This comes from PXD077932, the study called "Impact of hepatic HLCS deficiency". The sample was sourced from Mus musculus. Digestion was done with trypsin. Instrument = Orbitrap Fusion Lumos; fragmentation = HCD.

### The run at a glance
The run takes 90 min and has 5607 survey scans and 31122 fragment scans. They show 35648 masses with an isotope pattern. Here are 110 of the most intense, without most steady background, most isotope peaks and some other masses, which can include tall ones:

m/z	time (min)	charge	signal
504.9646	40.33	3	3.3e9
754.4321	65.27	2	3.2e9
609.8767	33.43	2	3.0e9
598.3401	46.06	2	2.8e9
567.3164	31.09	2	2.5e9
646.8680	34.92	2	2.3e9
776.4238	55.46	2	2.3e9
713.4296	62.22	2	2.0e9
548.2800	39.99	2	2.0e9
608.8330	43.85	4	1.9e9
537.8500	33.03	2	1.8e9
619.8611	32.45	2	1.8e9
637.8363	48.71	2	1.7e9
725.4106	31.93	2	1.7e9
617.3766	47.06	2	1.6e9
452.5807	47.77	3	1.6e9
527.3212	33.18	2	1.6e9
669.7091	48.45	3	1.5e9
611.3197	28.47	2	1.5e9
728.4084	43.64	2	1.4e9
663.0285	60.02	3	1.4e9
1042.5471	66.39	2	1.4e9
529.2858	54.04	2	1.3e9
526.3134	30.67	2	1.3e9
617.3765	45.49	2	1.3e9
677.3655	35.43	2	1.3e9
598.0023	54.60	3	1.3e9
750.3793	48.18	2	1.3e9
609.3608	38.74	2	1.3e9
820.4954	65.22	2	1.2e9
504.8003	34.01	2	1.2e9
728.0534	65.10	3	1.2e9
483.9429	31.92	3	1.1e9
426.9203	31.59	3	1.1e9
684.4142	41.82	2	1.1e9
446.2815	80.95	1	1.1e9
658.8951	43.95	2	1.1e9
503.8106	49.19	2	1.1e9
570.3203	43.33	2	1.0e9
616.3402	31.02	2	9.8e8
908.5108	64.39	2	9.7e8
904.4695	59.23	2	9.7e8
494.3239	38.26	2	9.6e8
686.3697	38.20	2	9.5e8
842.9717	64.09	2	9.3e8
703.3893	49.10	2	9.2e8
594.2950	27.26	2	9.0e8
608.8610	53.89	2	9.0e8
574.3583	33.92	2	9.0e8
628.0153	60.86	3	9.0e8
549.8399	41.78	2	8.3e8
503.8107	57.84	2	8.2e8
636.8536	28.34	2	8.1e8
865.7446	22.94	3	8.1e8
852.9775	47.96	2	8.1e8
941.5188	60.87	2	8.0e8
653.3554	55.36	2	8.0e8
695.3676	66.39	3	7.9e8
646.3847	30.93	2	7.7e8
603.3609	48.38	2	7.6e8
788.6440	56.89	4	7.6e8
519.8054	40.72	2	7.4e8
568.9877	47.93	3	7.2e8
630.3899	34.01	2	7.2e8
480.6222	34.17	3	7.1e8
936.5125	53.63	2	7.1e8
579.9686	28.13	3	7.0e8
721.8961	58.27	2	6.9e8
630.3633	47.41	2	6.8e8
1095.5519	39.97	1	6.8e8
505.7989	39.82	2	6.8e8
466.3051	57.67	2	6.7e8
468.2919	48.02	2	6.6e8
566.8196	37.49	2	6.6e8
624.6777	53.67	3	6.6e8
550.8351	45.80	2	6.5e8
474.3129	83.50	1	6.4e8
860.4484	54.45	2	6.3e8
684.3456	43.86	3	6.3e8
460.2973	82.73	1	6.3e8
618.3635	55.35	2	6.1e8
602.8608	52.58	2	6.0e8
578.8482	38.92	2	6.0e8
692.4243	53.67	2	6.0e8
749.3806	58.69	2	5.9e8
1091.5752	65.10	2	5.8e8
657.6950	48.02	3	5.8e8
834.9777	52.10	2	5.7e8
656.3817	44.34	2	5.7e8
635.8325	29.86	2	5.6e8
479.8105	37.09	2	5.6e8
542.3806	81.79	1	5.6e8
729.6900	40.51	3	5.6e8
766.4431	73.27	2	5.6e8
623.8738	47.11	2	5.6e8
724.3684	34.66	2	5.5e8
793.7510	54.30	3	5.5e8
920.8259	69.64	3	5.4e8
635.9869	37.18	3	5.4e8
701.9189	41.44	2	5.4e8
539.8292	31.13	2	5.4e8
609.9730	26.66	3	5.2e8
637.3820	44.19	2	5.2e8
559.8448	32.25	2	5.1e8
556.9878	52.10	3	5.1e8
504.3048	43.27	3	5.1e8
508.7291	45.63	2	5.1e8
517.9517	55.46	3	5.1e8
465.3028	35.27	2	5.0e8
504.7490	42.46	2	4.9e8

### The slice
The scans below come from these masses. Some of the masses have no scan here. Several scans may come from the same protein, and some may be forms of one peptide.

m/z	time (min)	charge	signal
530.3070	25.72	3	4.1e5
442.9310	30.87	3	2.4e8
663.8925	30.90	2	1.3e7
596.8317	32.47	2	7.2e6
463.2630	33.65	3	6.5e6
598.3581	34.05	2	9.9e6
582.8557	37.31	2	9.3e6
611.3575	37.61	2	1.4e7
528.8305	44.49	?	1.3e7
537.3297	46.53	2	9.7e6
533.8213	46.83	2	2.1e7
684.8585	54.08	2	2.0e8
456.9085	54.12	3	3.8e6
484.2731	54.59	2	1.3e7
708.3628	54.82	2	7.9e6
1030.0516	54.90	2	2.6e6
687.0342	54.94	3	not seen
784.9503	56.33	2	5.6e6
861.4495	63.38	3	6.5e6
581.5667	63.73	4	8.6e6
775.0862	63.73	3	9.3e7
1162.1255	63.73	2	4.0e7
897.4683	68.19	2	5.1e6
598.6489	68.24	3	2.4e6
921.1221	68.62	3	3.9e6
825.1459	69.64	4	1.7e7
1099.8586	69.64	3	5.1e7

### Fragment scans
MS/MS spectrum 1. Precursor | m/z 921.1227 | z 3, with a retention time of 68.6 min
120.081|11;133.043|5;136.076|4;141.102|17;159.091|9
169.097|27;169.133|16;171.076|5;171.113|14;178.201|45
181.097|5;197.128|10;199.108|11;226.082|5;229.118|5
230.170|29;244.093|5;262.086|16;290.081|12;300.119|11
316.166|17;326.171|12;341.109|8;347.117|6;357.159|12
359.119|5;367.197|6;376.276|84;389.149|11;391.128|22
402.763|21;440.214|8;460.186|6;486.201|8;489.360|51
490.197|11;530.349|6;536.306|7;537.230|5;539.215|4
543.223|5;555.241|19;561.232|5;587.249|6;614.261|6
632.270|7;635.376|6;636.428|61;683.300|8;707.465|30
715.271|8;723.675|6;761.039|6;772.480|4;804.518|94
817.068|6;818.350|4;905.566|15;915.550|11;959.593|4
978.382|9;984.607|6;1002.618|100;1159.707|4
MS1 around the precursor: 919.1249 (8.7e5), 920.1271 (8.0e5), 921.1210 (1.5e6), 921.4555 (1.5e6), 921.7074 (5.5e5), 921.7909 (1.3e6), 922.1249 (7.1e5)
Assignment: TC[Carbamidomethyl]EVAAWC[Carbamidomethyl]PVENDAGVPTPAFLK[TMT6plex]
Estimated probability: 99%
Peak assignments:
120.081: Imm-F
133.043: Imm-C(cam)
141.102: internal-PA-CO
159.091: Imm-W
169.097: internal-PA
169.133: internal-PV-CO
171.113: internal-VA
181.097: internal-PT-H2O
197.128: internal-PV
199.108: internal-PT
226.082: internal-EN-H2O
229.118: internal-EV
230.170: tag ion
244.093: internal-EN
262.086: b(2)
290.081: internal-C[Carbamidomethyl]E
316.166: internal-PAF
326.171: internal-PVE
341.109: internal-END-H2O
347.117: internal-WC[Carbamidomethyl]
357.159: internal-C[Carbamidomethyl]PV
359.119: internal-END
367.197: internal-PTPA
376.276: y(1)
389.149: internal-C[Carbamidomethyl]EV
391.128: b(3)
402.763: y(5)^2+
440.214: internal-PVEN
460.186: internal-C[Carbamidomethyl]EVA
486.201: internal-C[Carbamidomethyl]PVE
489.360: y(2)
490.197: b(4)
543.223: b(5)-H2O
555.241: internal-PVEND
561.232: b(5)
614.261: b(6)-H2O
632.270: b(6)
636.428: y(3)
707.465: y(4)
804.518: y(5)
818.350: b(7)
905.566: y(6)
978.382: b(8)
984.607: y(7)-H2O
1002.618: y(7)

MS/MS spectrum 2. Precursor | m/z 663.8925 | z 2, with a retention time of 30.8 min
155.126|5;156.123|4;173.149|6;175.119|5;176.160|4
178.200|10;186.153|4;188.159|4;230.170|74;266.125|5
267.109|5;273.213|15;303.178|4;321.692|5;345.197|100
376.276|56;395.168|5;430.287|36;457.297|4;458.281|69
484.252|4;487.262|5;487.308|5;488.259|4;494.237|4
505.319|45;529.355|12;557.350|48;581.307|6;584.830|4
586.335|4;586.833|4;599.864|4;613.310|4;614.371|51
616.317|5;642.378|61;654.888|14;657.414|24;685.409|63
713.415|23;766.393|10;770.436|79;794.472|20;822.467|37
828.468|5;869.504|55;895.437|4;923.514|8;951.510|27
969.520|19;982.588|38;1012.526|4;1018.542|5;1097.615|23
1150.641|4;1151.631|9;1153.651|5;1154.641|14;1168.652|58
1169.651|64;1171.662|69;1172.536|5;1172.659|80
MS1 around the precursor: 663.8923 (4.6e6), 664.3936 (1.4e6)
Assignment: [TMT6plex]-DIVGAHEK[TMT6plex]
Estimated probability: 99%
Peak assignments:
230.170: tag ion
266.125: internal-GAH
267.109: internal-HE
345.197: b(1)
376.276: y(1)
395.168: internal-GAHE
430.287: a(2)
458.281: b(2)
487.308: y(2)-H2O
505.319: y(2)
529.355: a(3)
557.350: b(3)
614.371: b(4)
642.378: y(3)
654.888: precursor-H2O^2+
657.414: a(5)
685.409: b(5)
713.415: y(4)
770.436: y(5)
794.472: a(6)
822.467: b(6)
869.504: y(6)
923.514: a(7)
951.510: b(7)
982.588: y(7)

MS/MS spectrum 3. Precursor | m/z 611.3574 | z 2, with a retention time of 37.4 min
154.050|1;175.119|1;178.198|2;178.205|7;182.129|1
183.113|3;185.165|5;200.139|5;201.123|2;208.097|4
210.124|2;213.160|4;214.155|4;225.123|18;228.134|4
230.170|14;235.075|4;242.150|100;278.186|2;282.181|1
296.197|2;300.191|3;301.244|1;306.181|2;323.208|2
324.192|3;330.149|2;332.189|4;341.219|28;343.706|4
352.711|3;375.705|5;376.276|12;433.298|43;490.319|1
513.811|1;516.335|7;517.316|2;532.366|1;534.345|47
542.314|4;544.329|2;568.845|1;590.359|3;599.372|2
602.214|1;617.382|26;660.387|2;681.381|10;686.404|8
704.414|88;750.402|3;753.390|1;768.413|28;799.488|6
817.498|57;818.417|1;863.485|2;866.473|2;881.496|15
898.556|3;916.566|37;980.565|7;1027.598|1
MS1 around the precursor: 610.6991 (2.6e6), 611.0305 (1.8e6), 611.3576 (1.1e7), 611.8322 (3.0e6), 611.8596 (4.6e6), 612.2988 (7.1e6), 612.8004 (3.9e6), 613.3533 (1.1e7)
Assignment: IQVLSM[Oxidation]TGK[TMT6plex]
Estimated probability: 99%
Peak assignments:
183.113: internal-LS-H2O
185.165: internal-VL-CO
200.139: internal-QV-CO
201.123: internal-LS
213.160: internal-VL
214.155: a(2)
225.123: b(2)-NH3
228.134: internal-QV
230.170: tag ion
235.075: internal-SM[Oxidation]
242.150: b(2)
282.181: internal-VLS-H2O
300.191: internal-VLS
323.208: b(3)-H2O
324.192: b(3)-NH3
332.189: y(4)-H2O^2+
341.219: b(3)
375.705: y(5)-H2O^2+
376.276: y(1)
433.298: y(2)
516.335: y(3)-H2O
517.316: y(3)-NH3
534.345: y(3)
617.382: y(4)-CH4SO
681.381: y(4)
704.414: y(5)-CH4SO
750.402: y(5)-H2O
768.413: y(5)
817.498: y(6)-CH4SO
863.485: y(6)-H2O
881.496: y(6)
916.566: y(7)-CH4SO
980.565: y(7)

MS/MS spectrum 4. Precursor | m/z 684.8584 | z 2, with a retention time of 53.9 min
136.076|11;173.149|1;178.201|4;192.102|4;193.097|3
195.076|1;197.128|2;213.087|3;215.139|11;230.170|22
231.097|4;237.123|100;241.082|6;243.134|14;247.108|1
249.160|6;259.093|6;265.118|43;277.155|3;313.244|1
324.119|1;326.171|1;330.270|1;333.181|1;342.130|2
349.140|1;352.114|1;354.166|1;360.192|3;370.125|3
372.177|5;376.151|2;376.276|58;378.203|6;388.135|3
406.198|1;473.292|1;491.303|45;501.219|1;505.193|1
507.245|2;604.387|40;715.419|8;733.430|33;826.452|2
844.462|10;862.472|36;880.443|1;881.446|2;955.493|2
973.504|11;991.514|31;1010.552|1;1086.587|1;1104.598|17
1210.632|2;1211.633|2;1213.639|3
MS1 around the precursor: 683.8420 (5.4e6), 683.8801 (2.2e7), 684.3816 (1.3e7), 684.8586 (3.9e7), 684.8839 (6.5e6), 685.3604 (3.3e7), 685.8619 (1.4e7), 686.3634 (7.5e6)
Assignment: TYLEEELDK[TMT6plex]
Estimated probability: 99%
Peak assignments:
136.076: Imm-Y
215.139: internal-LE-CO
230.170: tag ion
231.097: internal-EE-CO
237.123: a(2)
241.082: internal-EE-H2O
243.134: internal-LE
247.108: b(2)-H2O
249.160: internal-YL-CO
259.093: internal-EE
265.118: b(2)
277.155: internal-YL
354.166: internal-LEE-H2O
360.192: b(3)-H2O
370.125: internal-EEE-H2O
372.177: internal-LEE
376.276: y(1)
378.203: b(3)
388.135: internal-EEE
406.198: internal-YLE
473.292: y(2)-H2O
491.303: y(2)
501.219: internal-LEEE
507.245: b(4)
604.387: y(3)
715.419: y(4)-H2O
733.430: y(4)
844.462: y(5)-H2O
862.472: y(5)
973.504: y(6)-H2O
991.514: y(6)
1086.587: y(7)-H2O
1104.598: y(7)

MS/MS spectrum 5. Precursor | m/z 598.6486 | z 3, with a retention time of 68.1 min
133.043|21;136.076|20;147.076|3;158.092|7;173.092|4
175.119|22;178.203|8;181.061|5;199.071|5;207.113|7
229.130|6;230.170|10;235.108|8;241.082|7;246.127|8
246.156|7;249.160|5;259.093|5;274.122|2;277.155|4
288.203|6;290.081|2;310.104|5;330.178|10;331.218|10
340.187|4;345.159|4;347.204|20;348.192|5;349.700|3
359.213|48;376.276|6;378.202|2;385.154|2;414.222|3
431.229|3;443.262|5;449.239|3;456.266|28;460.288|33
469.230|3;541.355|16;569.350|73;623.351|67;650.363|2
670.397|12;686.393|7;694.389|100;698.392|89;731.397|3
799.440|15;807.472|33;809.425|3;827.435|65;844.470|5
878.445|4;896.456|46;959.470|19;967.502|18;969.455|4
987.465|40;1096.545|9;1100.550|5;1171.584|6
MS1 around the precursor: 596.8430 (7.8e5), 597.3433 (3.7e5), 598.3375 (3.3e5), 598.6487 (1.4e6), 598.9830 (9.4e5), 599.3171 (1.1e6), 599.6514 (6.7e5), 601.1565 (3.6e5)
Assignment: [TMT6plex]-EPLEEC[Carbamidomethyl]LAYLTAR
Estimated probability: 99%
Peak assignments:
133.043: Imm-C(cam)
136.076: Imm-Y
158.092: y(1)-NH3
173.092: internal-TA
175.119: y(1)
207.113: internal-AY-CO
229.130: y(2)-NH3
230.170: tag ion
235.108: internal-AY
241.082: internal-EE-H2O
246.127: internal-C[Carbamidomethyl]L-CO
246.156: y(2)
249.160: internal-YL-CO
259.093: internal-EE
274.122: internal-C[Carbamidomethyl]L
277.155: internal-YL
290.081: internal-EC[Carbamidomethyl]
330.178: y(3)-NH3
331.218: a(1)
340.187: internal-PLE
345.159: internal-C[Carbamidomethyl]LA
347.204: y(3)
348.192: internal-LAY
359.213: b(1)
378.202: internal-YLT
443.262: y(4)-NH3
449.239: internal-AYLT
456.266: b(2)
460.288: y(4)
469.230: internal-PLEE
541.355: a(3)
569.350: b(3)
623.351: y(5)
670.397: a(4)
694.389: y(6)
698.392: b(4)
799.440: a(5)
807.472: y(7)
809.425: b(5)-H2O
827.435: b(5)
959.470: a(6)
967.502: y(8)
969.455: b(6)-H2O
987.465: b(6)
1096.545: y(9)
1100.550: b(7)
1171.584: b(8)

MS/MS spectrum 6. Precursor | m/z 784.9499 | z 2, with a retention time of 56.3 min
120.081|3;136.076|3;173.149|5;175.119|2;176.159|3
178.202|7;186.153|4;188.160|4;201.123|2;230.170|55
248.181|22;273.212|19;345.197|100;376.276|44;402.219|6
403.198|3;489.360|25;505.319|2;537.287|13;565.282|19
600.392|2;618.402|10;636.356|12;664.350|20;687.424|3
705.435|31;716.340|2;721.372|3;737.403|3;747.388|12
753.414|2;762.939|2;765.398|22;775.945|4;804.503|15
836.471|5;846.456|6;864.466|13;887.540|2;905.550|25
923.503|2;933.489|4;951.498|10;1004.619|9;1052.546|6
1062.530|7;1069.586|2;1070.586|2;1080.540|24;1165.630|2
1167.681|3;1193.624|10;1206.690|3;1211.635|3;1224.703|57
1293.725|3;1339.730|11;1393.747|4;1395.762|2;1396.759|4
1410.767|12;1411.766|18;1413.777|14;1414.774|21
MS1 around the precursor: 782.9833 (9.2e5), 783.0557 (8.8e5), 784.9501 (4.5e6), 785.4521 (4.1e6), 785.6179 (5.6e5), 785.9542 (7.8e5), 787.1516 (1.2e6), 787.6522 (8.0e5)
Assignment: [TMT6plex]-N[Deamidated]GYVTVSEIK[TMT6plex]
Estimated probability: 99%
Peak assignments:
136.076: Imm-Y
201.123: internal-VT
230.170: tag ion
345.197: b(1)
376.276: y(1)
402.219: b(2)
489.360: y(2)
537.287: a(3)
565.282: b(3)
600.392: y(3)-H2O
618.402: y(3)
636.356: a(4)
664.350: b(4)
687.424: y(4)-H2O
705.435: y(4)
737.403: a(5)
747.388: b(5)-H2O
765.398: b(5)
775.945: precursor-H2O^2+
804.503: y(5)
836.471: a(6)
846.456: b(6)-H2O
864.466: b(6)
887.540: y(6)-H2O
905.550: y(6)
923.503: a(7)
933.489: b(7)-H2O
951.498: b(7)
1004.619: y(7)
1052.546: a(8)
1062.530: b(8)-H2O
1080.540: b(8)
1165.630: a(9)
1167.681: y(8)
1193.624: b(9)
1206.690: y(9)-H2O
1224.703: y(9)

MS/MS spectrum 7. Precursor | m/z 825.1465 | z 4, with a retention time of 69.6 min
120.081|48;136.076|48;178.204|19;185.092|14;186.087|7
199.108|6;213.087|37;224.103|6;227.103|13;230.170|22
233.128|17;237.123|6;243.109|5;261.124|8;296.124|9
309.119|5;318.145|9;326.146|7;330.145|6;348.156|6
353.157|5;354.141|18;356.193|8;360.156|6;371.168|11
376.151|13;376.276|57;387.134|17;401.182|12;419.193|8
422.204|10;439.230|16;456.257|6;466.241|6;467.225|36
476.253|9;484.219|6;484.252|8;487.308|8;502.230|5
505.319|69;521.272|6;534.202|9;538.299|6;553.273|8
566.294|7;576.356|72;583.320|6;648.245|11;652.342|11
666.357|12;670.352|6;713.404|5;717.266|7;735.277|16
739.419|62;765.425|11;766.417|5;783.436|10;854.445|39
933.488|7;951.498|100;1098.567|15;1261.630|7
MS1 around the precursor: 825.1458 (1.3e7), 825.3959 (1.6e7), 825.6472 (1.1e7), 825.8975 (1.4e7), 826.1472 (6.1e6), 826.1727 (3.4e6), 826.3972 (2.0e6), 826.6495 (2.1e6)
Assignment: QGANIVSLPEC[Carbamidomethyl]FNSPYGTTYFPDYAEK[TMT6plex]
Estimated probability: 99%
Peak assignments:
120.081: Imm-F
136.076: Imm-Y
185.092: internal-SP
186.087: b(2)
199.108: internal-PE-CO
213.087: internal-PD
227.103: internal-PE
230.170: tag ion
233.128: internal-PY-CO
243.109: internal-GAN
261.124: internal-PY
318.145: internal-PYG
330.145: internal-SPY-H2O
348.156: internal-SPY
353.157: b(4)-H2O
354.141: b(4)-NH3
356.193: internal-GANI
360.156: internal-FPD
371.168: b(4)
376.151: internal-PDY
376.276: y(1)
387.134: internal-PEC[Carbamidomethyl]
419.193: internal-PYGT
456.257: a(5)
466.241: b(5)-H2O
467.225: b(5)-NH3
476.253: y(6)^2+
484.252: b(5)
487.308: y(2)-H2O
505.319: y(2)
534.202: internal-PEC[Carbamidomethyl]F
566.294: b(6)-NH3
576.356: y(3)
583.320: b(6)
648.245: internal-PEC[Carbamidomethyl]FN
652.342: b(7)-H2O
670.352: b(7)
735.277: internal-PEC[Carbamidomethyl]FNS
739.419: y(4)
765.425: b(8)-H2O
766.417: b(8)-NH3
783.436: b(8)
854.445: y(5)
933.488: y(6)-H2O
951.498: y(6)
1098.567: y(7)
1261.630: y(8)

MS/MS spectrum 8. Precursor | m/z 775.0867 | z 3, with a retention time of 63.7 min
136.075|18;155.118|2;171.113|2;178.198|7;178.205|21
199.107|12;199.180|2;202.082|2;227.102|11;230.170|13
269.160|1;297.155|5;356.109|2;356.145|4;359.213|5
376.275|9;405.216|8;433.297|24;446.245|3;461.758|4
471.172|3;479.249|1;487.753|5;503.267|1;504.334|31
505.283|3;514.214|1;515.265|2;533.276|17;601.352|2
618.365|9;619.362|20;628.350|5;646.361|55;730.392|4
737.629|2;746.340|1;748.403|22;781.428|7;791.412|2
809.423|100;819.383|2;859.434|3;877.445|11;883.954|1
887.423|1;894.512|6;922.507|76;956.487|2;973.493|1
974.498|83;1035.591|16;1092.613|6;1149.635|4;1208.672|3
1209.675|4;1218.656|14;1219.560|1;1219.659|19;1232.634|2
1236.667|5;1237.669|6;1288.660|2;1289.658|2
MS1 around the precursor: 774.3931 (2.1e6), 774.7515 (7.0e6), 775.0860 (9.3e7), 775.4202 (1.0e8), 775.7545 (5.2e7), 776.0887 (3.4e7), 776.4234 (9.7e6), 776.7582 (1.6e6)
Assignment: [TMT6plex]-ESSIYLIGGSIPEEDAGK[TMT6plex]
Estimated probability: 99%
Peak assignments:
136.075: Imm-Y
171.113: internal-IG
199.107: internal-PE-CO
202.082: internal-GGS
227.102: internal-PE
230.170: tag ion
356.145: internal-PEE
359.213: b(1)
376.275: y(1)
433.297: y(2)
446.245: b(2)
471.172: internal-PEED
487.753: y(7)^2+
504.334: y(3)
505.283: a(3)
515.265: b(3)-H2O
533.276: b(3)
601.352: y(4)-H2O
618.365: a(4)
619.362: y(4)
628.350: b(4)-H2O
646.361: b(4)
730.392: y(5)-H2O
748.403: y(5)
781.428: a(5)
791.412: b(5)-H2O
809.423: b(5)
859.434: y(6)-H2O
877.445: y(6)
894.512: a(6)
922.507: b(6)
956.487: y(7)-H2O
974.498: y(7)
1035.591: b(7)
1092.613: b(8)
1149.635: b(9)
1208.672: a(10)
1209.675: a(10) 13C
1218.656: b(10)-H2O
1219.659: b(10)-H2O 13C
1236.667: b(10)
1237.669: b(10) 13C
1288.660: y(11)
1289.658: y(11) 13C

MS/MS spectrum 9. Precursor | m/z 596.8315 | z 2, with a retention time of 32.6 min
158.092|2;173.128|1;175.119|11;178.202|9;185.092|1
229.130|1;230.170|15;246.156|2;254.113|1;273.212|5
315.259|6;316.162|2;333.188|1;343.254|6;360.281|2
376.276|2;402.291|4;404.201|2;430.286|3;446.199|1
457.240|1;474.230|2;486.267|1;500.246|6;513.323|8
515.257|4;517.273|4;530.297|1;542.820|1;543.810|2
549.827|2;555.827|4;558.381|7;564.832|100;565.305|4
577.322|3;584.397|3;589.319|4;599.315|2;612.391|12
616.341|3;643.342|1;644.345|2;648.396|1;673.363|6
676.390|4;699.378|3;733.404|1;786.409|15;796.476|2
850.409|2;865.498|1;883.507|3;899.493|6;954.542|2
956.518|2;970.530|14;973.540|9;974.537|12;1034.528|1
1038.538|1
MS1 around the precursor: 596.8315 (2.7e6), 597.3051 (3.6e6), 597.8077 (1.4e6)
Assignment: [TMT6plex]-LSM[Oxidation]VPSSAR
Estimated probability: 99%
Peak assignments:
158.092: y(1)-NH3
175.119: y(1)
229.130: y(2)-NH3
230.170: tag ion
246.156: y(2)
315.259: a(1)
316.162: y(3)-NH3
333.188: y(3)
343.254: b(1)
402.291: a(2)
430.286: b(2)
500.246: y(5)-NH3
513.323: b(3)-CH4SO
517.273: y(5)
564.832: precursor-CH4SO^2+
577.322: b(3)
599.315: y(6)-NH3
612.391: b(4)-CH4SO
616.341: y(6)
648.396: a(4)
676.390: b(4)
699.378: y(7)-CH4SO
786.409: y(8)-CH4SO
796.476: b(6)-CH4SO
850.409: y(8)
883.507: b(7)-CH4SO
954.542: b(8)-CH4SO

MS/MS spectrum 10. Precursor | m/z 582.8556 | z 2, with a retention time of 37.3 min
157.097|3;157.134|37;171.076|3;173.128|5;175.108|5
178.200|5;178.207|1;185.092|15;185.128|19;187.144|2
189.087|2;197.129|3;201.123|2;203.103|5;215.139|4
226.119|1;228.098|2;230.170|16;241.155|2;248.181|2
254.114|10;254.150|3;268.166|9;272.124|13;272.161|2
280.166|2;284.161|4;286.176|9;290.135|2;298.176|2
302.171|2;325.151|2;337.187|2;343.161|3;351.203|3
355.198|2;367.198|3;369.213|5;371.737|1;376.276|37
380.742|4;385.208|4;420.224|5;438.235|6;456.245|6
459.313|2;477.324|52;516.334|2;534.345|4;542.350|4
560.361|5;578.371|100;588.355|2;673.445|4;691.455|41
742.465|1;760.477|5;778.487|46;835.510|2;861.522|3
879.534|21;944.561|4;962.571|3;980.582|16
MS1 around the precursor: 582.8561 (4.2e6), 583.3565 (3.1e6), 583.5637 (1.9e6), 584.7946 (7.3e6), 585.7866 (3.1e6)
Assignment: AITTSLTTK[TMT6plex]
Estimated probability: 99%
Peak assignments:
157.134: a(2)
171.076: internal-TS-H2O
173.128: internal-SL-CO
175.108: internal-TT-CO
185.092: internal-TT-H2O
185.128: b(2)
187.144: internal-IT-CO
189.087: internal-TS
197.129: internal-IT-H2O
201.123: internal-SL
203.103: internal-TT
215.139: internal-IT
230.170: tag ion
268.166: b(3)-H2O
272.124: internal-TTS-H2O
284.161: internal-TSL-H2O
286.176: b(3)
290.135: internal-TTS
302.171: internal-TSL
369.213: b(4)-H2O
376.276: y(1)
380.742: y(5)-H2O^2+
456.245: b(5)-H2O
459.313: y(2)-H2O
477.324: y(2)
560.361: y(3)-H2O
578.371: y(3)
673.445: y(4)-H2O
691.455: y(4)
760.477: y(5)-H2O
778.487: y(5)
861.522: y(6)-H2O
879.534: y(6)
962.571: y(7)-H2O
980.582: y(7)

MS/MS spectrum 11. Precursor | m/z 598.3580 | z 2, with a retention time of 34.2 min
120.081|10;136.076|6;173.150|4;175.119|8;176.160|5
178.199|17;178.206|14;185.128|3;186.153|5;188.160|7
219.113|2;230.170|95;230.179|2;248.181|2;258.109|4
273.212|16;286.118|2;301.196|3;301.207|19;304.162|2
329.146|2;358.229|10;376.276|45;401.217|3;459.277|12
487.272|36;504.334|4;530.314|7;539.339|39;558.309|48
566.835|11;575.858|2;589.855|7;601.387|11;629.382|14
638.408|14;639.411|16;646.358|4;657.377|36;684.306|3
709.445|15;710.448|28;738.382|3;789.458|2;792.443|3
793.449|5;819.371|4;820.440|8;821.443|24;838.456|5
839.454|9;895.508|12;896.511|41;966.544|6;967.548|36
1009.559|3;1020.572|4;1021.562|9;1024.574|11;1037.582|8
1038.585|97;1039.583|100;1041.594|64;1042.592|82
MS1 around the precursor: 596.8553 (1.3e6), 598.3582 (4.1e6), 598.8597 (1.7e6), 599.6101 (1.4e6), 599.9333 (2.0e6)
Assignment: [TMT6plex]-AGEAVYK[TMT6plex]
Estimated probability: 99%
Peak assignments:
136.076: Imm-Y
230.170: tag ion
258.109: internal-GEA
273.212: a(1)
301.207: b(1)
358.229: b(2)
376.276: y(1)
459.277: a(3)
487.272: b(3)
530.314: a(4)
539.339: y(2)
558.309: b(4)
629.382: a(5)
638.408: y(3)
657.377: b(5)
709.445: y(4)
792.443: a(6)
820.440: b(6)
895.508: y(6)

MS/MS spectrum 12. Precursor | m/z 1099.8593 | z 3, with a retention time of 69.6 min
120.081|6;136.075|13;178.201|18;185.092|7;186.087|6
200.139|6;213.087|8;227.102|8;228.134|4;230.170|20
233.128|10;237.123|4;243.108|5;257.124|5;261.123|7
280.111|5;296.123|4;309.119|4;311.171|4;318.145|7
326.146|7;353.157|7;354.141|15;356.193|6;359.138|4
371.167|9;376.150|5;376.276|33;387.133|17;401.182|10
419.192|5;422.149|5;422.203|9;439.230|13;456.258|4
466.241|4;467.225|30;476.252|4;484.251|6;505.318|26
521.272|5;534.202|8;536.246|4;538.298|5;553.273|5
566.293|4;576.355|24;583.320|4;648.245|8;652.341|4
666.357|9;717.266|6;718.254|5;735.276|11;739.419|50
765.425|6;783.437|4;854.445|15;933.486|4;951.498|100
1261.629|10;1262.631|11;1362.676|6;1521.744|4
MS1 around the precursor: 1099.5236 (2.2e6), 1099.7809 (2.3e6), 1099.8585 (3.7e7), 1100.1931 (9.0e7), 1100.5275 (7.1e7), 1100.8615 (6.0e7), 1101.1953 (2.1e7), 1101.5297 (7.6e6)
The same neutral mass as scan 7, in a different charge state and at about the same time. Recurring here: scan 7's y(1), y(2), y(3), y(4), y(5), y(6), y(6)^2+ and y(8).
Assignment: QGANIVSLPEC[Carbamidomethyl]FNSPYGTTYFPDYAEK[TMT6plex]
Estimated probability: 99%
Peak assignments:
120.081: Imm-F
136.075: Imm-Y
185.092: internal-SP
186.087: b(2)
200.139: internal-NI-CO
213.087: internal-PD
227.102: internal-PE
228.134: internal-NI
230.170: tag ion
233.128: internal-PY-CO
243.108: internal-GAN
257.124: b(3)
261.123: internal-PY
318.145: internal-PYG
353.157: b(4)-H2O
354.141: b(4)-NH3
356.193: internal-GANI
371.167: b(4)
376.150: internal-PDY
376.276: y(1)
387.133: internal-PEC[Carbamidomethyl]
419.192: internal-PYGT
422.149: internal-C[Carbamidomethyl]FN
456.258: a(5)
466.241: b(5)-H2O
467.225: b(5)-NH3
476.252: y(6)^2+
484.251: b(5)
505.318: y(2)
534.202: internal-PEC[Carbamidomethyl]F
566.293: b(6)-NH3
576.355: y(3)
583.320: b(6)
648.245: internal-PEC[Carbamidomethyl]FN
652.341: b(7)-H2O
735.276: internal-PEC[Carbamidomethyl]FNS
739.419: y(4)
765.425: b(8)-H2O
783.437: b(8)
854.445: y(5)
933.486: y(6)-H2O
951.498: y(6)
1261.629: y(8)
1262.631: y(8) 13C
1362.676: y(9)

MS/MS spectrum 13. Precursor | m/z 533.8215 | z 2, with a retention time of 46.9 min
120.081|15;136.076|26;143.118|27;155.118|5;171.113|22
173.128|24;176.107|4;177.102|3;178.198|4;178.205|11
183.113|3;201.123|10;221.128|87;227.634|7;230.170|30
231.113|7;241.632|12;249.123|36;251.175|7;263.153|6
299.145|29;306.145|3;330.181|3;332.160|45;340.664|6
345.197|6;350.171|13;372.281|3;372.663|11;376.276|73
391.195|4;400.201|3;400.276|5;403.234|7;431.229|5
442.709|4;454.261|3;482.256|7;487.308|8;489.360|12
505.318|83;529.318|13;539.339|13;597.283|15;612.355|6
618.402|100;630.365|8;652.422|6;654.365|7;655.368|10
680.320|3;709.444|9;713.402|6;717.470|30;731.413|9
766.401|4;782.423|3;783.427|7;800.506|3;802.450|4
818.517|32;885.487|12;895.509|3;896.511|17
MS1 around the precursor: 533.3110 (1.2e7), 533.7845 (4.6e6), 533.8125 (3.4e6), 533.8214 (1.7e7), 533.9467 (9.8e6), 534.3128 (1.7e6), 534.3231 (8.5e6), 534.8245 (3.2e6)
Assignment: TFTVIEK[TMT6plex]
Estimated probability: 99%
Peak assignments:
120.081: Imm-F
173.128: internal-TV-CO
183.113: internal-TV-H2O
201.123: internal-TV
221.128: a(2)
230.170: tag ion
231.113: b(2)-H2O
249.123: b(2)
332.160: b(3)-H2O
350.171: b(3)
376.276: y(1)
431.229: b(4)-H2O
487.308: y(2)-H2O
505.318: y(2)
618.402: y(3)
717.470: y(4)
800.506: y(5)-H2O
818.517: y(5)

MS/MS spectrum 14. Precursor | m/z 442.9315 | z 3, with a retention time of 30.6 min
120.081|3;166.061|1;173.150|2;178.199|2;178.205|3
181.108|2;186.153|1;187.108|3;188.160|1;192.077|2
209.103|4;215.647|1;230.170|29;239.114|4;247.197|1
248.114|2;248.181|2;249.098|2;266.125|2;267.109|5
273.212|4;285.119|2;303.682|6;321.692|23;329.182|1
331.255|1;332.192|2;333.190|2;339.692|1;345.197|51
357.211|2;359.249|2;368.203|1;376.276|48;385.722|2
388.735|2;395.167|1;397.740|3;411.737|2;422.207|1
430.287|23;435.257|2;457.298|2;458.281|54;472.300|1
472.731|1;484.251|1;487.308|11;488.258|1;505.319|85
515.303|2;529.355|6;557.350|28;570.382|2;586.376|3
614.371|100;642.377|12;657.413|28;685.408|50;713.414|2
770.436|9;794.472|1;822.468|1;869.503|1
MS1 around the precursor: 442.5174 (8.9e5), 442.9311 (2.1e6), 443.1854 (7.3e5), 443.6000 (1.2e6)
Same neutral mass as scan 2, at another charge and at about the same time. The peaks in common include that scan's b(5), b(6), y(1), y(2), y(3), y(4), y(5) and y(6).
Assignment: [TMT6plex]-DIVGAHEK[TMT6plex]
Estimated probability: 99%
Peak assignments:
181.108: internal-AH-CO
209.103: internal-AH
230.170: tag ion
239.114: internal-HE-CO
249.098: internal-HE-H2O
266.125: internal-GAH
267.109: internal-HE
321.692: y(3)^2+
345.197: b(1)
357.211: y(4)^2+
359.249: y(1)-NH3
376.276: y(1)
385.722: y(5)^2+
395.167: internal-GAHE
411.737: b(6)^2+
430.287: a(2)
435.257: y(6)^2+
458.281: b(2)
487.308: y(2)-H2O
505.319: y(2)
529.355: a(3)
557.350: b(3)
586.376: a(4)
614.371: b(4)
642.377: y(3)
657.413: a(5)
685.408: b(5)
713.414: y(4)
770.436: y(5)
794.472: a(6)
822.468: b(6)
869.503: y(6)

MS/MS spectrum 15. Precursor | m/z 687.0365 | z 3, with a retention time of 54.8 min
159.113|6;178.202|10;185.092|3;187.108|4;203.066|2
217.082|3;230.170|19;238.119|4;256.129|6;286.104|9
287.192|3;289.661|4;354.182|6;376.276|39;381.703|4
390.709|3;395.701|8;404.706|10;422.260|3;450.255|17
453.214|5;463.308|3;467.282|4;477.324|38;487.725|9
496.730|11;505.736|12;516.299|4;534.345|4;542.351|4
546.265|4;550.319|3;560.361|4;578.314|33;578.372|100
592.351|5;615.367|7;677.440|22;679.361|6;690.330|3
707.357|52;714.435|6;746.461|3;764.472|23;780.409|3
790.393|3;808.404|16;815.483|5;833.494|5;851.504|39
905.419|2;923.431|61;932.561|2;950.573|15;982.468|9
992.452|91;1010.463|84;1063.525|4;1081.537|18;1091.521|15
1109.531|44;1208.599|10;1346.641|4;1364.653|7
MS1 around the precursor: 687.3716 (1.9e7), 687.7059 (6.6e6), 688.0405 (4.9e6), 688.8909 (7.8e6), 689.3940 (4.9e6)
Assignment: [TMT6plex]-GYQETDSVVSSVTTK[TMT6plex]
Estimated probability: 99%
Peak assignments:
159.113: internal-SV-CO
187.108: internal-SV
203.066: internal-DS
217.082: internal-TD
230.170: tag ion
287.192: b(1)
376.276: y(1)
422.260: a(2)
450.255: b(2)
467.282: y(7)-NH3^2+
477.324: y(2)
550.319: a(3)
560.361: y(3)-H2O
578.314: b(3)
578.372: y(3)
677.440: y(4)
679.361: a(4)
690.330: b(4)-NH3
707.357: b(4)
746.461: y(5)-H2O
764.472: y(5)
780.409: a(5)
790.393: b(5)-H2O
808.404: b(5)
833.494: y(6)-H2O
851.504: y(6)
905.419: b(6)-H2O
923.431: b(6)
932.561: y(7)-H2O
950.573: y(7)
982.468: a(7)
992.452: b(7)-H2O
1010.463: b(7)
1081.537: a(8)
1091.521: b(8)-H2O
1109.531: b(8)
1208.599: b(9)
1364.653: b(11)-H2O

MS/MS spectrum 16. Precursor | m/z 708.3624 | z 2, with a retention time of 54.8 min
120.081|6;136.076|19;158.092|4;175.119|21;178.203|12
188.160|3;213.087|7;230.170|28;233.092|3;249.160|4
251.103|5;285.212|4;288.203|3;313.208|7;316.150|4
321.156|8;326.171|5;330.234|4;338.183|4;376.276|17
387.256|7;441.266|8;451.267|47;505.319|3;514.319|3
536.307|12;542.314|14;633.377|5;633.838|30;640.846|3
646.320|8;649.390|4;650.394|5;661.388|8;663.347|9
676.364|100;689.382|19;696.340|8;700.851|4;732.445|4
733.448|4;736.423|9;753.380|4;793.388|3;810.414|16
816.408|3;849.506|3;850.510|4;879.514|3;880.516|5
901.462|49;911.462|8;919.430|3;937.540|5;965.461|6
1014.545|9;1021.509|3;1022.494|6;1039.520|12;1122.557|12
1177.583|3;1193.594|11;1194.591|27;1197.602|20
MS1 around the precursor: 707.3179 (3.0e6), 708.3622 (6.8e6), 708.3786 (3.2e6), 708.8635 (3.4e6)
Assignment: [TMT6plex]-M[Oxidation]QTFPDLYR
Estimated probability: 99%
Peak assignments:
120.081: Imm-F
136.076: Imm-Y
158.092: y(1)-NH3
175.119: y(1)
230.170: tag ion
321.156: y(2)-NH3
326.171: internal-PDL
338.183: y(2)
441.266: b(2)-CH4SO
451.267: y(3)
542.314: b(3)-CH4SO
646.320: y(5)-NH3
663.347: y(5)
676.364: precursor-CH4SO^2+
689.382: b(4)-CH4SO
753.380: b(4)
793.388: y(6)-NH3
810.414: y(6)
901.462: b(6)-CH4SO
911.462: y(7)
965.461: b(6)
1014.545: b(7)-CH4SO
1021.509: y(8)-H2O
1022.494: y(8)-NH3
1039.520: y(8)

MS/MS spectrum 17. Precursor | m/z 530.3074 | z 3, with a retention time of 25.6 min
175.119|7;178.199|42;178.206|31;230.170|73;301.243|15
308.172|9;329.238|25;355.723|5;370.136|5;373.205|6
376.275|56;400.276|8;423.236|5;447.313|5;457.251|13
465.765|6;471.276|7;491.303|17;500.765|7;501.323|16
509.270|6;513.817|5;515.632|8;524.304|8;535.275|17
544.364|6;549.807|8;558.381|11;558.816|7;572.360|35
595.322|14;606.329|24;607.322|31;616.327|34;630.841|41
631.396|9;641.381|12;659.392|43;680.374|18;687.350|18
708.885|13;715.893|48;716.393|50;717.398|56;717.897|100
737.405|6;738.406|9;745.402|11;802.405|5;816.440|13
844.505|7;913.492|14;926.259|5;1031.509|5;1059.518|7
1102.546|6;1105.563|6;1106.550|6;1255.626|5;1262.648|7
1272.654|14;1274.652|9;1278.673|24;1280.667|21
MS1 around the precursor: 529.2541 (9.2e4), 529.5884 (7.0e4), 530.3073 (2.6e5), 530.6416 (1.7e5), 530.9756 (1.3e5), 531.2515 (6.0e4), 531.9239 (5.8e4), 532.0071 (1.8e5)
Assignment: [TMT6plex]-VATASPARDDK[TMT6plex]
Estimated probability: 99%
Peak assignments:
230.170: tag ion
301.243: a(1)
329.238: b(1)
373.205: y(4)-NH3^2+
376.275: y(1)
400.276: b(2)
457.251: y(6)-NH3^2+
465.765: y(6)^2+
491.303: y(2)
500.765: y(7)-NH3^2+
501.323: b(3)
524.304: precursor-H2O^3+
544.364: a(4)
549.807: b(9)^2+
572.360: b(4)
595.322: y(9)^2+
606.329: y(3)
607.322: b(10)^2+
630.841: y(10)^2+
631.396: a(5)
641.381: b(5)-H2O
659.392: b(5)
745.402: y(4)-NH3
816.440: y(5)-NH3
913.492: y(6)-NH3

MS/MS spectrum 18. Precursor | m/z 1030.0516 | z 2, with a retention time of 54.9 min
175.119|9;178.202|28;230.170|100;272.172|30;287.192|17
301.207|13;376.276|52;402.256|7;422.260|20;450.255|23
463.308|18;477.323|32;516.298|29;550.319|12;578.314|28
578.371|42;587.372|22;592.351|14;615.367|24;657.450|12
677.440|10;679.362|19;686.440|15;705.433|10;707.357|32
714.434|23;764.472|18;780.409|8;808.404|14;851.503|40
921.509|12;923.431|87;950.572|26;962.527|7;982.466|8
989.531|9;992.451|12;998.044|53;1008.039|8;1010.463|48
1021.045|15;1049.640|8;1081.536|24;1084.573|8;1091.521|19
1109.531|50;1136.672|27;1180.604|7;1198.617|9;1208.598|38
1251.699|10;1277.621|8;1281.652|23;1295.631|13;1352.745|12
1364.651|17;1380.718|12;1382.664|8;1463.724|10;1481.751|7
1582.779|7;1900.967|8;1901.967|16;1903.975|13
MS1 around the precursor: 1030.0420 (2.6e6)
Same neutral mass as scan 15, in a different charge state and at about the same time. Shared peaks include scan 15's b(9), y(1), y(2), y(3), y(4), y(5), y(6) and y(7).
Assignment: [TMT6plex]-GYQETDSVVSSVTTK[TMT6plex]
Estimated probability: 99%
Peak assignments:
230.170: tag ion
287.192: b(1)
376.276: y(1)
422.260: a(2)
450.255: b(2)
477.323: y(2)
550.319: a(3)
578.314: b(3)
578.371: y(3)
677.440: y(4)
679.362: a(4)
707.357: b(4)
764.472: y(5)
780.409: a(5)
808.404: b(5)
851.503: y(6)
923.431: b(6)
950.572: y(7)
982.466: a(7)
992.451: b(7)-H2O
1010.463: b(7)
1021.045: precursor-H2O^2+
1049.640: y(8)
1081.536: a(8)
1091.521: b(8)-H2O
1109.531: b(8)
1136.672: y(9)
1180.604: a(9)
1208.598: b(9)
1251.699: y(10)
1277.621: b(10)-H2O
1295.631: b(10)
1352.745: y(11)
1364.651: b(11)-H2O
1382.664: b(11)
1463.724: b(12)-H2O
1582.779: b(13)

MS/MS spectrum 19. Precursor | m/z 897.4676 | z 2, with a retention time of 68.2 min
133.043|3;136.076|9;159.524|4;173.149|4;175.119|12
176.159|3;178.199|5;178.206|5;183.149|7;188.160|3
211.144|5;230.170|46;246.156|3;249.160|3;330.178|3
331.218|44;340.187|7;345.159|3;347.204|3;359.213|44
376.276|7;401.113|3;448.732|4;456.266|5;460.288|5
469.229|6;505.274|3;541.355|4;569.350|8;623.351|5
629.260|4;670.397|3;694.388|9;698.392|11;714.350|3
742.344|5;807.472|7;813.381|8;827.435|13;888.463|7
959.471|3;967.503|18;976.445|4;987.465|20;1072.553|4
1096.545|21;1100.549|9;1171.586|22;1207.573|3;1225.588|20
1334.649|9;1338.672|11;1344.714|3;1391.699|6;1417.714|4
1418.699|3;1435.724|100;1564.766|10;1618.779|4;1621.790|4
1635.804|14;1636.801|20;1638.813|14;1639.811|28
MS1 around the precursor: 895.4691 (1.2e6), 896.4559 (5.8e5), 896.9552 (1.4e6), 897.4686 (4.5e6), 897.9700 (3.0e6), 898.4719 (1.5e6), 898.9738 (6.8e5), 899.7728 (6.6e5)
Same neutral mass as scan 5, in a different charge state and at about the same time. Recurring here: that scan's y(2), y(3), y(4), y(5), y(6), y(7), y(8) and y(9).
Assignment: [TMT6plex]-EPLEEC[Carbamidomethyl]LAYLTAR
Estimated probability: 99%
Peak assignments:
133.043: Imm-C(cam)
136.076: Imm-Y
175.119: y(1)
183.149: internal-PL-CO
211.144: internal-PL
230.170: tag ion
246.156: y(2)
330.178: y(3)-NH3
331.218: a(1)
340.187: internal-PLE
345.159: internal-C[Carbamidomethyl]LA
347.204: y(3)
359.213: b(1)
456.266: b(2)
460.288: y(4)
469.229: internal-PLEE
541.355: a(3)
569.350: b(3)
623.351: y(5)
629.260: internal-PLEEC[Carbamidomethyl]
670.397: a(4)
694.388: y(6)
698.392: b(4)
742.344: internal-PLEEC[Carbamidomethyl]L
807.472: y(7)
827.435: b(5)
888.463: precursor-H2O^2+
959.471: a(6)
967.503: y(8)
987.465: b(6)
1072.553: a(7)
1096.545: y(9)
1100.549: b(7)
1171.586: b(8)
1207.573: y(10)-H2O
1225.588: y(10)
1334.649: b(9)
1338.672: y(11)
1417.714: y(12)-H2O
1418.699: y(12)-NH3
1435.724: y(12)

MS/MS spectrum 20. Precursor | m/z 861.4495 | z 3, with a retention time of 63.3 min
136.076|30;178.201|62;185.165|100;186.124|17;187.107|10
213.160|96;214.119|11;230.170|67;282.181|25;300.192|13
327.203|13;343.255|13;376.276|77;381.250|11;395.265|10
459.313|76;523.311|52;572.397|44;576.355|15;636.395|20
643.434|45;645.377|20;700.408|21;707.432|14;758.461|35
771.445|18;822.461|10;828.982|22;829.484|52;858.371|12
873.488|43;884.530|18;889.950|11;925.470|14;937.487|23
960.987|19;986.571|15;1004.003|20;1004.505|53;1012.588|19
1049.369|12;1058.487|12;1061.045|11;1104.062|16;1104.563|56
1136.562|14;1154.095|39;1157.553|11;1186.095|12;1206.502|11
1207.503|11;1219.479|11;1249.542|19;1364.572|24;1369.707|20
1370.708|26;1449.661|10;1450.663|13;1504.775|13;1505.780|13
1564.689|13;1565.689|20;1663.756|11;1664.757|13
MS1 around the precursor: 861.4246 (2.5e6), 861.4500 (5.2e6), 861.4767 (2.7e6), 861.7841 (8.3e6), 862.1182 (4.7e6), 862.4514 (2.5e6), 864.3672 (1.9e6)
Assignment: VLVSLSAAGRDEGNYLDDALM[Oxidation]K[TMT6plex]
Estimated probability: 85%
Peak assignments:
136.076: Imm-Y
185.165: a(2)
213.160: b(2)
230.170: tag ion
282.181: internal-LVS-H2O
300.192: internal-LVS
376.276: y(1)
381.250: b(4)-H2O
459.313: y(2)-CH4SO
523.311: y(2)
572.397: y(3)-CH4SO
636.395: y(3)
643.434: y(4)-CH4SO
707.432: y(4)
758.461: y(5)-CH4SO
822.461: y(5)
873.488: y(6)-CH4SO
937.487: y(6)
986.571: y(7)-CH4SO
1369.707: b(14)
1370.708: b(14) 13C

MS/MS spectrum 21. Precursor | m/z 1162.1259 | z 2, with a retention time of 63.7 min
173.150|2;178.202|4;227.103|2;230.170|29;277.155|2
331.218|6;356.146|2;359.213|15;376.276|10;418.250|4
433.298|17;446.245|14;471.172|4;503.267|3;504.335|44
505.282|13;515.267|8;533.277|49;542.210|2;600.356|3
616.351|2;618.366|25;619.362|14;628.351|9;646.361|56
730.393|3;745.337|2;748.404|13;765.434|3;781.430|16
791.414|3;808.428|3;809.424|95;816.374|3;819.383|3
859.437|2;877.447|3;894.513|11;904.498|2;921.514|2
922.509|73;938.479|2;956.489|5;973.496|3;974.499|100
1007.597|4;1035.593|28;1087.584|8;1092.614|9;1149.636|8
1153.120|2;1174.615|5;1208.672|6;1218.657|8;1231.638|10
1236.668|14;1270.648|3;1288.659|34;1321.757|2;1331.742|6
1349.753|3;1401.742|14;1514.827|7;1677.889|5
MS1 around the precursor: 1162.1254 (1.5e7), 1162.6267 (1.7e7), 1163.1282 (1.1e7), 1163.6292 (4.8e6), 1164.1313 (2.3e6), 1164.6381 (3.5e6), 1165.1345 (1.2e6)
The same neutral mass as scan 8, in a different charge state and at about the same time. Shared peaks include scan 8's y(1), y(2), y(3), y(4), y(5), y(6), y(7) and y(11).
Assignment: [TMT6plex]-ESSIYLIGGSIPEEDAGK[TMT6plex]
Estimated probability: 99%
Peak assignments:
227.103: internal-PE
230.170: tag ion
277.155: internal-IY
331.218: a(1)
356.146: internal-PEE
359.213: b(1)
376.276: y(1)
418.250: a(2)
433.298: y(2)
446.245: b(2)
471.172: internal-PEED
504.335: y(3)
505.282: a(3)
515.267: b(3)-H2O
533.277: b(3)
542.210: internal-PEEDA
618.366: a(4)
619.362: y(4)
628.351: b(4)-H2O
646.361: b(4)
730.393: y(5)-H2O
748.404: y(5)
781.430: a(5)
791.414: b(5)-H2O
809.424: b(5)
859.437: y(6)-H2O
877.447: y(6)
894.513: a(6)
904.498: b(6)-H2O
922.509: b(6)
956.489: y(7)-H2O
974.499: y(7)
1007.597: a(7)
1035.593: b(7)
1087.584: y(8)
1092.614: b(8)
1149.636: b(9)
1153.120: precursor-H2O^2+
1174.615: y(9)
1208.672: a(10)
1218.657: b(10)-H2O
1231.638: y(10)
1236.668: b(10)
1270.648: y(11)-H2O
1288.659: y(11)
1321.757: a(11)
1331.742: b(11)-H2O
1349.753: b(11)
1401.742: y(12)
1514.827: y(13)
1677.889: y(14)

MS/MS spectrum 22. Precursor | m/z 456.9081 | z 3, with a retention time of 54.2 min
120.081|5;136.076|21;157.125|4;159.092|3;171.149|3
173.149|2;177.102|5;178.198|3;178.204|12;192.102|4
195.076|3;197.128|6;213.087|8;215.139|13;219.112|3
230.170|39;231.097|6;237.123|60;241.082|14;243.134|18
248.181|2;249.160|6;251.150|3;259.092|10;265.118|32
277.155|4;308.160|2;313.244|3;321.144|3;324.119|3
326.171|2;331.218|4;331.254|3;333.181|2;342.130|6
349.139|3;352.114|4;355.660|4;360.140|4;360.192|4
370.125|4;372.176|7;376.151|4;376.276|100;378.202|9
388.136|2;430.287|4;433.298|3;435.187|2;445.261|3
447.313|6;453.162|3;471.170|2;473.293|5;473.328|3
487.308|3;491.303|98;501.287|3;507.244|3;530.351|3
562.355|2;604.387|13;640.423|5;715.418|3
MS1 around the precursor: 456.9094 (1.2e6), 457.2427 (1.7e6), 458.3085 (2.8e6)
Same neutral mass as scan 4, at another charge and at about the same time. Shared peaks include that scan's b(2), b(3), b(4), y(1), y(2) and y(3).
Assignment: TYLEEELDK[TMT6plex]
Estimated probability: 99%
Peak assignments:
136.076: Imm-Y
215.139: internal-LE-CO
230.170: tag ion
231.097: internal-EE-CO
237.123: a(2)
241.082: internal-EE-H2O
243.134: internal-LE
249.160: internal-YL-CO
259.092: internal-EE
265.118: b(2)
277.155: internal-YL
360.192: b(3)-H2O
370.125: internal-EEE-H2O
372.176: internal-LEE
376.276: y(1)
378.202: b(3)
388.136: internal-EEE
473.293: y(2)-H2O
491.303: y(2)
507.244: b(4)
604.387: y(3)
715.418: y(4)-H2O

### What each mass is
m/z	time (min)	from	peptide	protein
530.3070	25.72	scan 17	[TMT6plex]-VATASPARDDK[TMT6plex]	Nit2
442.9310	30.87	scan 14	[TMT6plex]-DIVGAHEK[TMT6plex]	Kynu
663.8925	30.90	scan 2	[TMT6plex]-DIVGAHEK[TMT6plex]	Kynu
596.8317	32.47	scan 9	[TMT6plex]-LSM[Oxidation]VPSSAR	Flad1
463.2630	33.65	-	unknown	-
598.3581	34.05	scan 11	[TMT6plex]-AGEAVYK[TMT6plex]	Flad1
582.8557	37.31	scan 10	AITTSLTTK[TMT6plex]	Uggt1
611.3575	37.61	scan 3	IQVLSM[Oxidation]TGK[TMT6plex]	Slc25a15
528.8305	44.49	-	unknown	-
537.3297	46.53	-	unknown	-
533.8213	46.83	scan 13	TFTVIEK[TMT6plex]	Ech1
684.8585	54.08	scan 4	TYLEEELDK[TMT6plex]	Kynu
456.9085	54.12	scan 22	TYLEEELDK[TMT6plex]	Kynu
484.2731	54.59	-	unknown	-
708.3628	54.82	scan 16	[TMT6plex]-M[Oxidation]QTFPDLYR	Slc25a15
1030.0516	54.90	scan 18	[TMT6plex]-GYQETDSVVSSVTTK[TMT6plex]	P2rx4
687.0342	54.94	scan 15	[TMT6plex]-GYQETDSVVSSVTTK[TMT6plex]	P2rx4
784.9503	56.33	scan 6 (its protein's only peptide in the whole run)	[TMT6plex]-N[Deamidated]GYVTVSEIK[TMT6plex]	Snf8 (rests on one peptide)
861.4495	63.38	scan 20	VLVSLSAAGRDEGNYLDDALM[Oxidation]K[TMT6plex]	Anxa4
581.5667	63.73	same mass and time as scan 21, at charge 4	[TMT6plex]-ESSIYLIGGSIPEEDAGK[TMT6plex]	Nit2
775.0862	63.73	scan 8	[TMT6plex]-ESSIYLIGGSIPEEDAGK[TMT6plex]	Nit2
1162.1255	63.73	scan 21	[TMT6plex]-ESSIYLIGGSIPEEDAGK[TMT6plex]	Nit2
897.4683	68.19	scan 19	[TMT6plex]-EPLEEC[Carbamidomethyl]LAYLTAR	Flad1
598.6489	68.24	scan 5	[TMT6plex]-EPLEEC[Carbamidomethyl]LAYLTAR	Flad1
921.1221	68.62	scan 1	TC[Carbamidomethyl]EVAAWC[Carbamidomethyl]PVENDAGVPTPAFLK[TMT6plex]	P2rx4
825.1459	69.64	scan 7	QGANIVSLPEC[Carbamidomethyl]FNSPYGTTYFPDYAEK[TMT6plex]	Nit2
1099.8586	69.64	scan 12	QGANIVSLPEC[Carbamidomethyl]FNSPYGTTYFPDYAEK[TMT6plex]	Nit2

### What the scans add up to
- Scans 1, 15 and 18: 2 peptides of P2X purinoceptor 4 (P2rx4, Q9JJX6). These scans cover residues 53-67 and 158-180 of its 388 residues.
- Scans 2, 4, 14 and 22: 2 peptides of Kynureninase (Kynu, Q9CXF0). These scans cover residues 85-93 and 122-129 of its 464 residues.
- Scans 3 and 16: 2 peptides of Mitochondrial ornithine transporter 1 (Slc25a15, Q9WVD5). These scans cover residues 37-45 and 237-245 of its 301 residues.
- Scans 5, 9, 11 and 19: 3 peptides of FAD synthase (Flad1, Q8R123). These scans cover residues 125-133, 238-250 and 267-273 of its 492 residues.
- Scans 7, 8, 12, 17 and 21: 3 peptides of Omega-amidase NIT2 (Nit2, Q9JHW2). These scans cover residues 34-60, 75-92 and 203-213 of its 276 residues.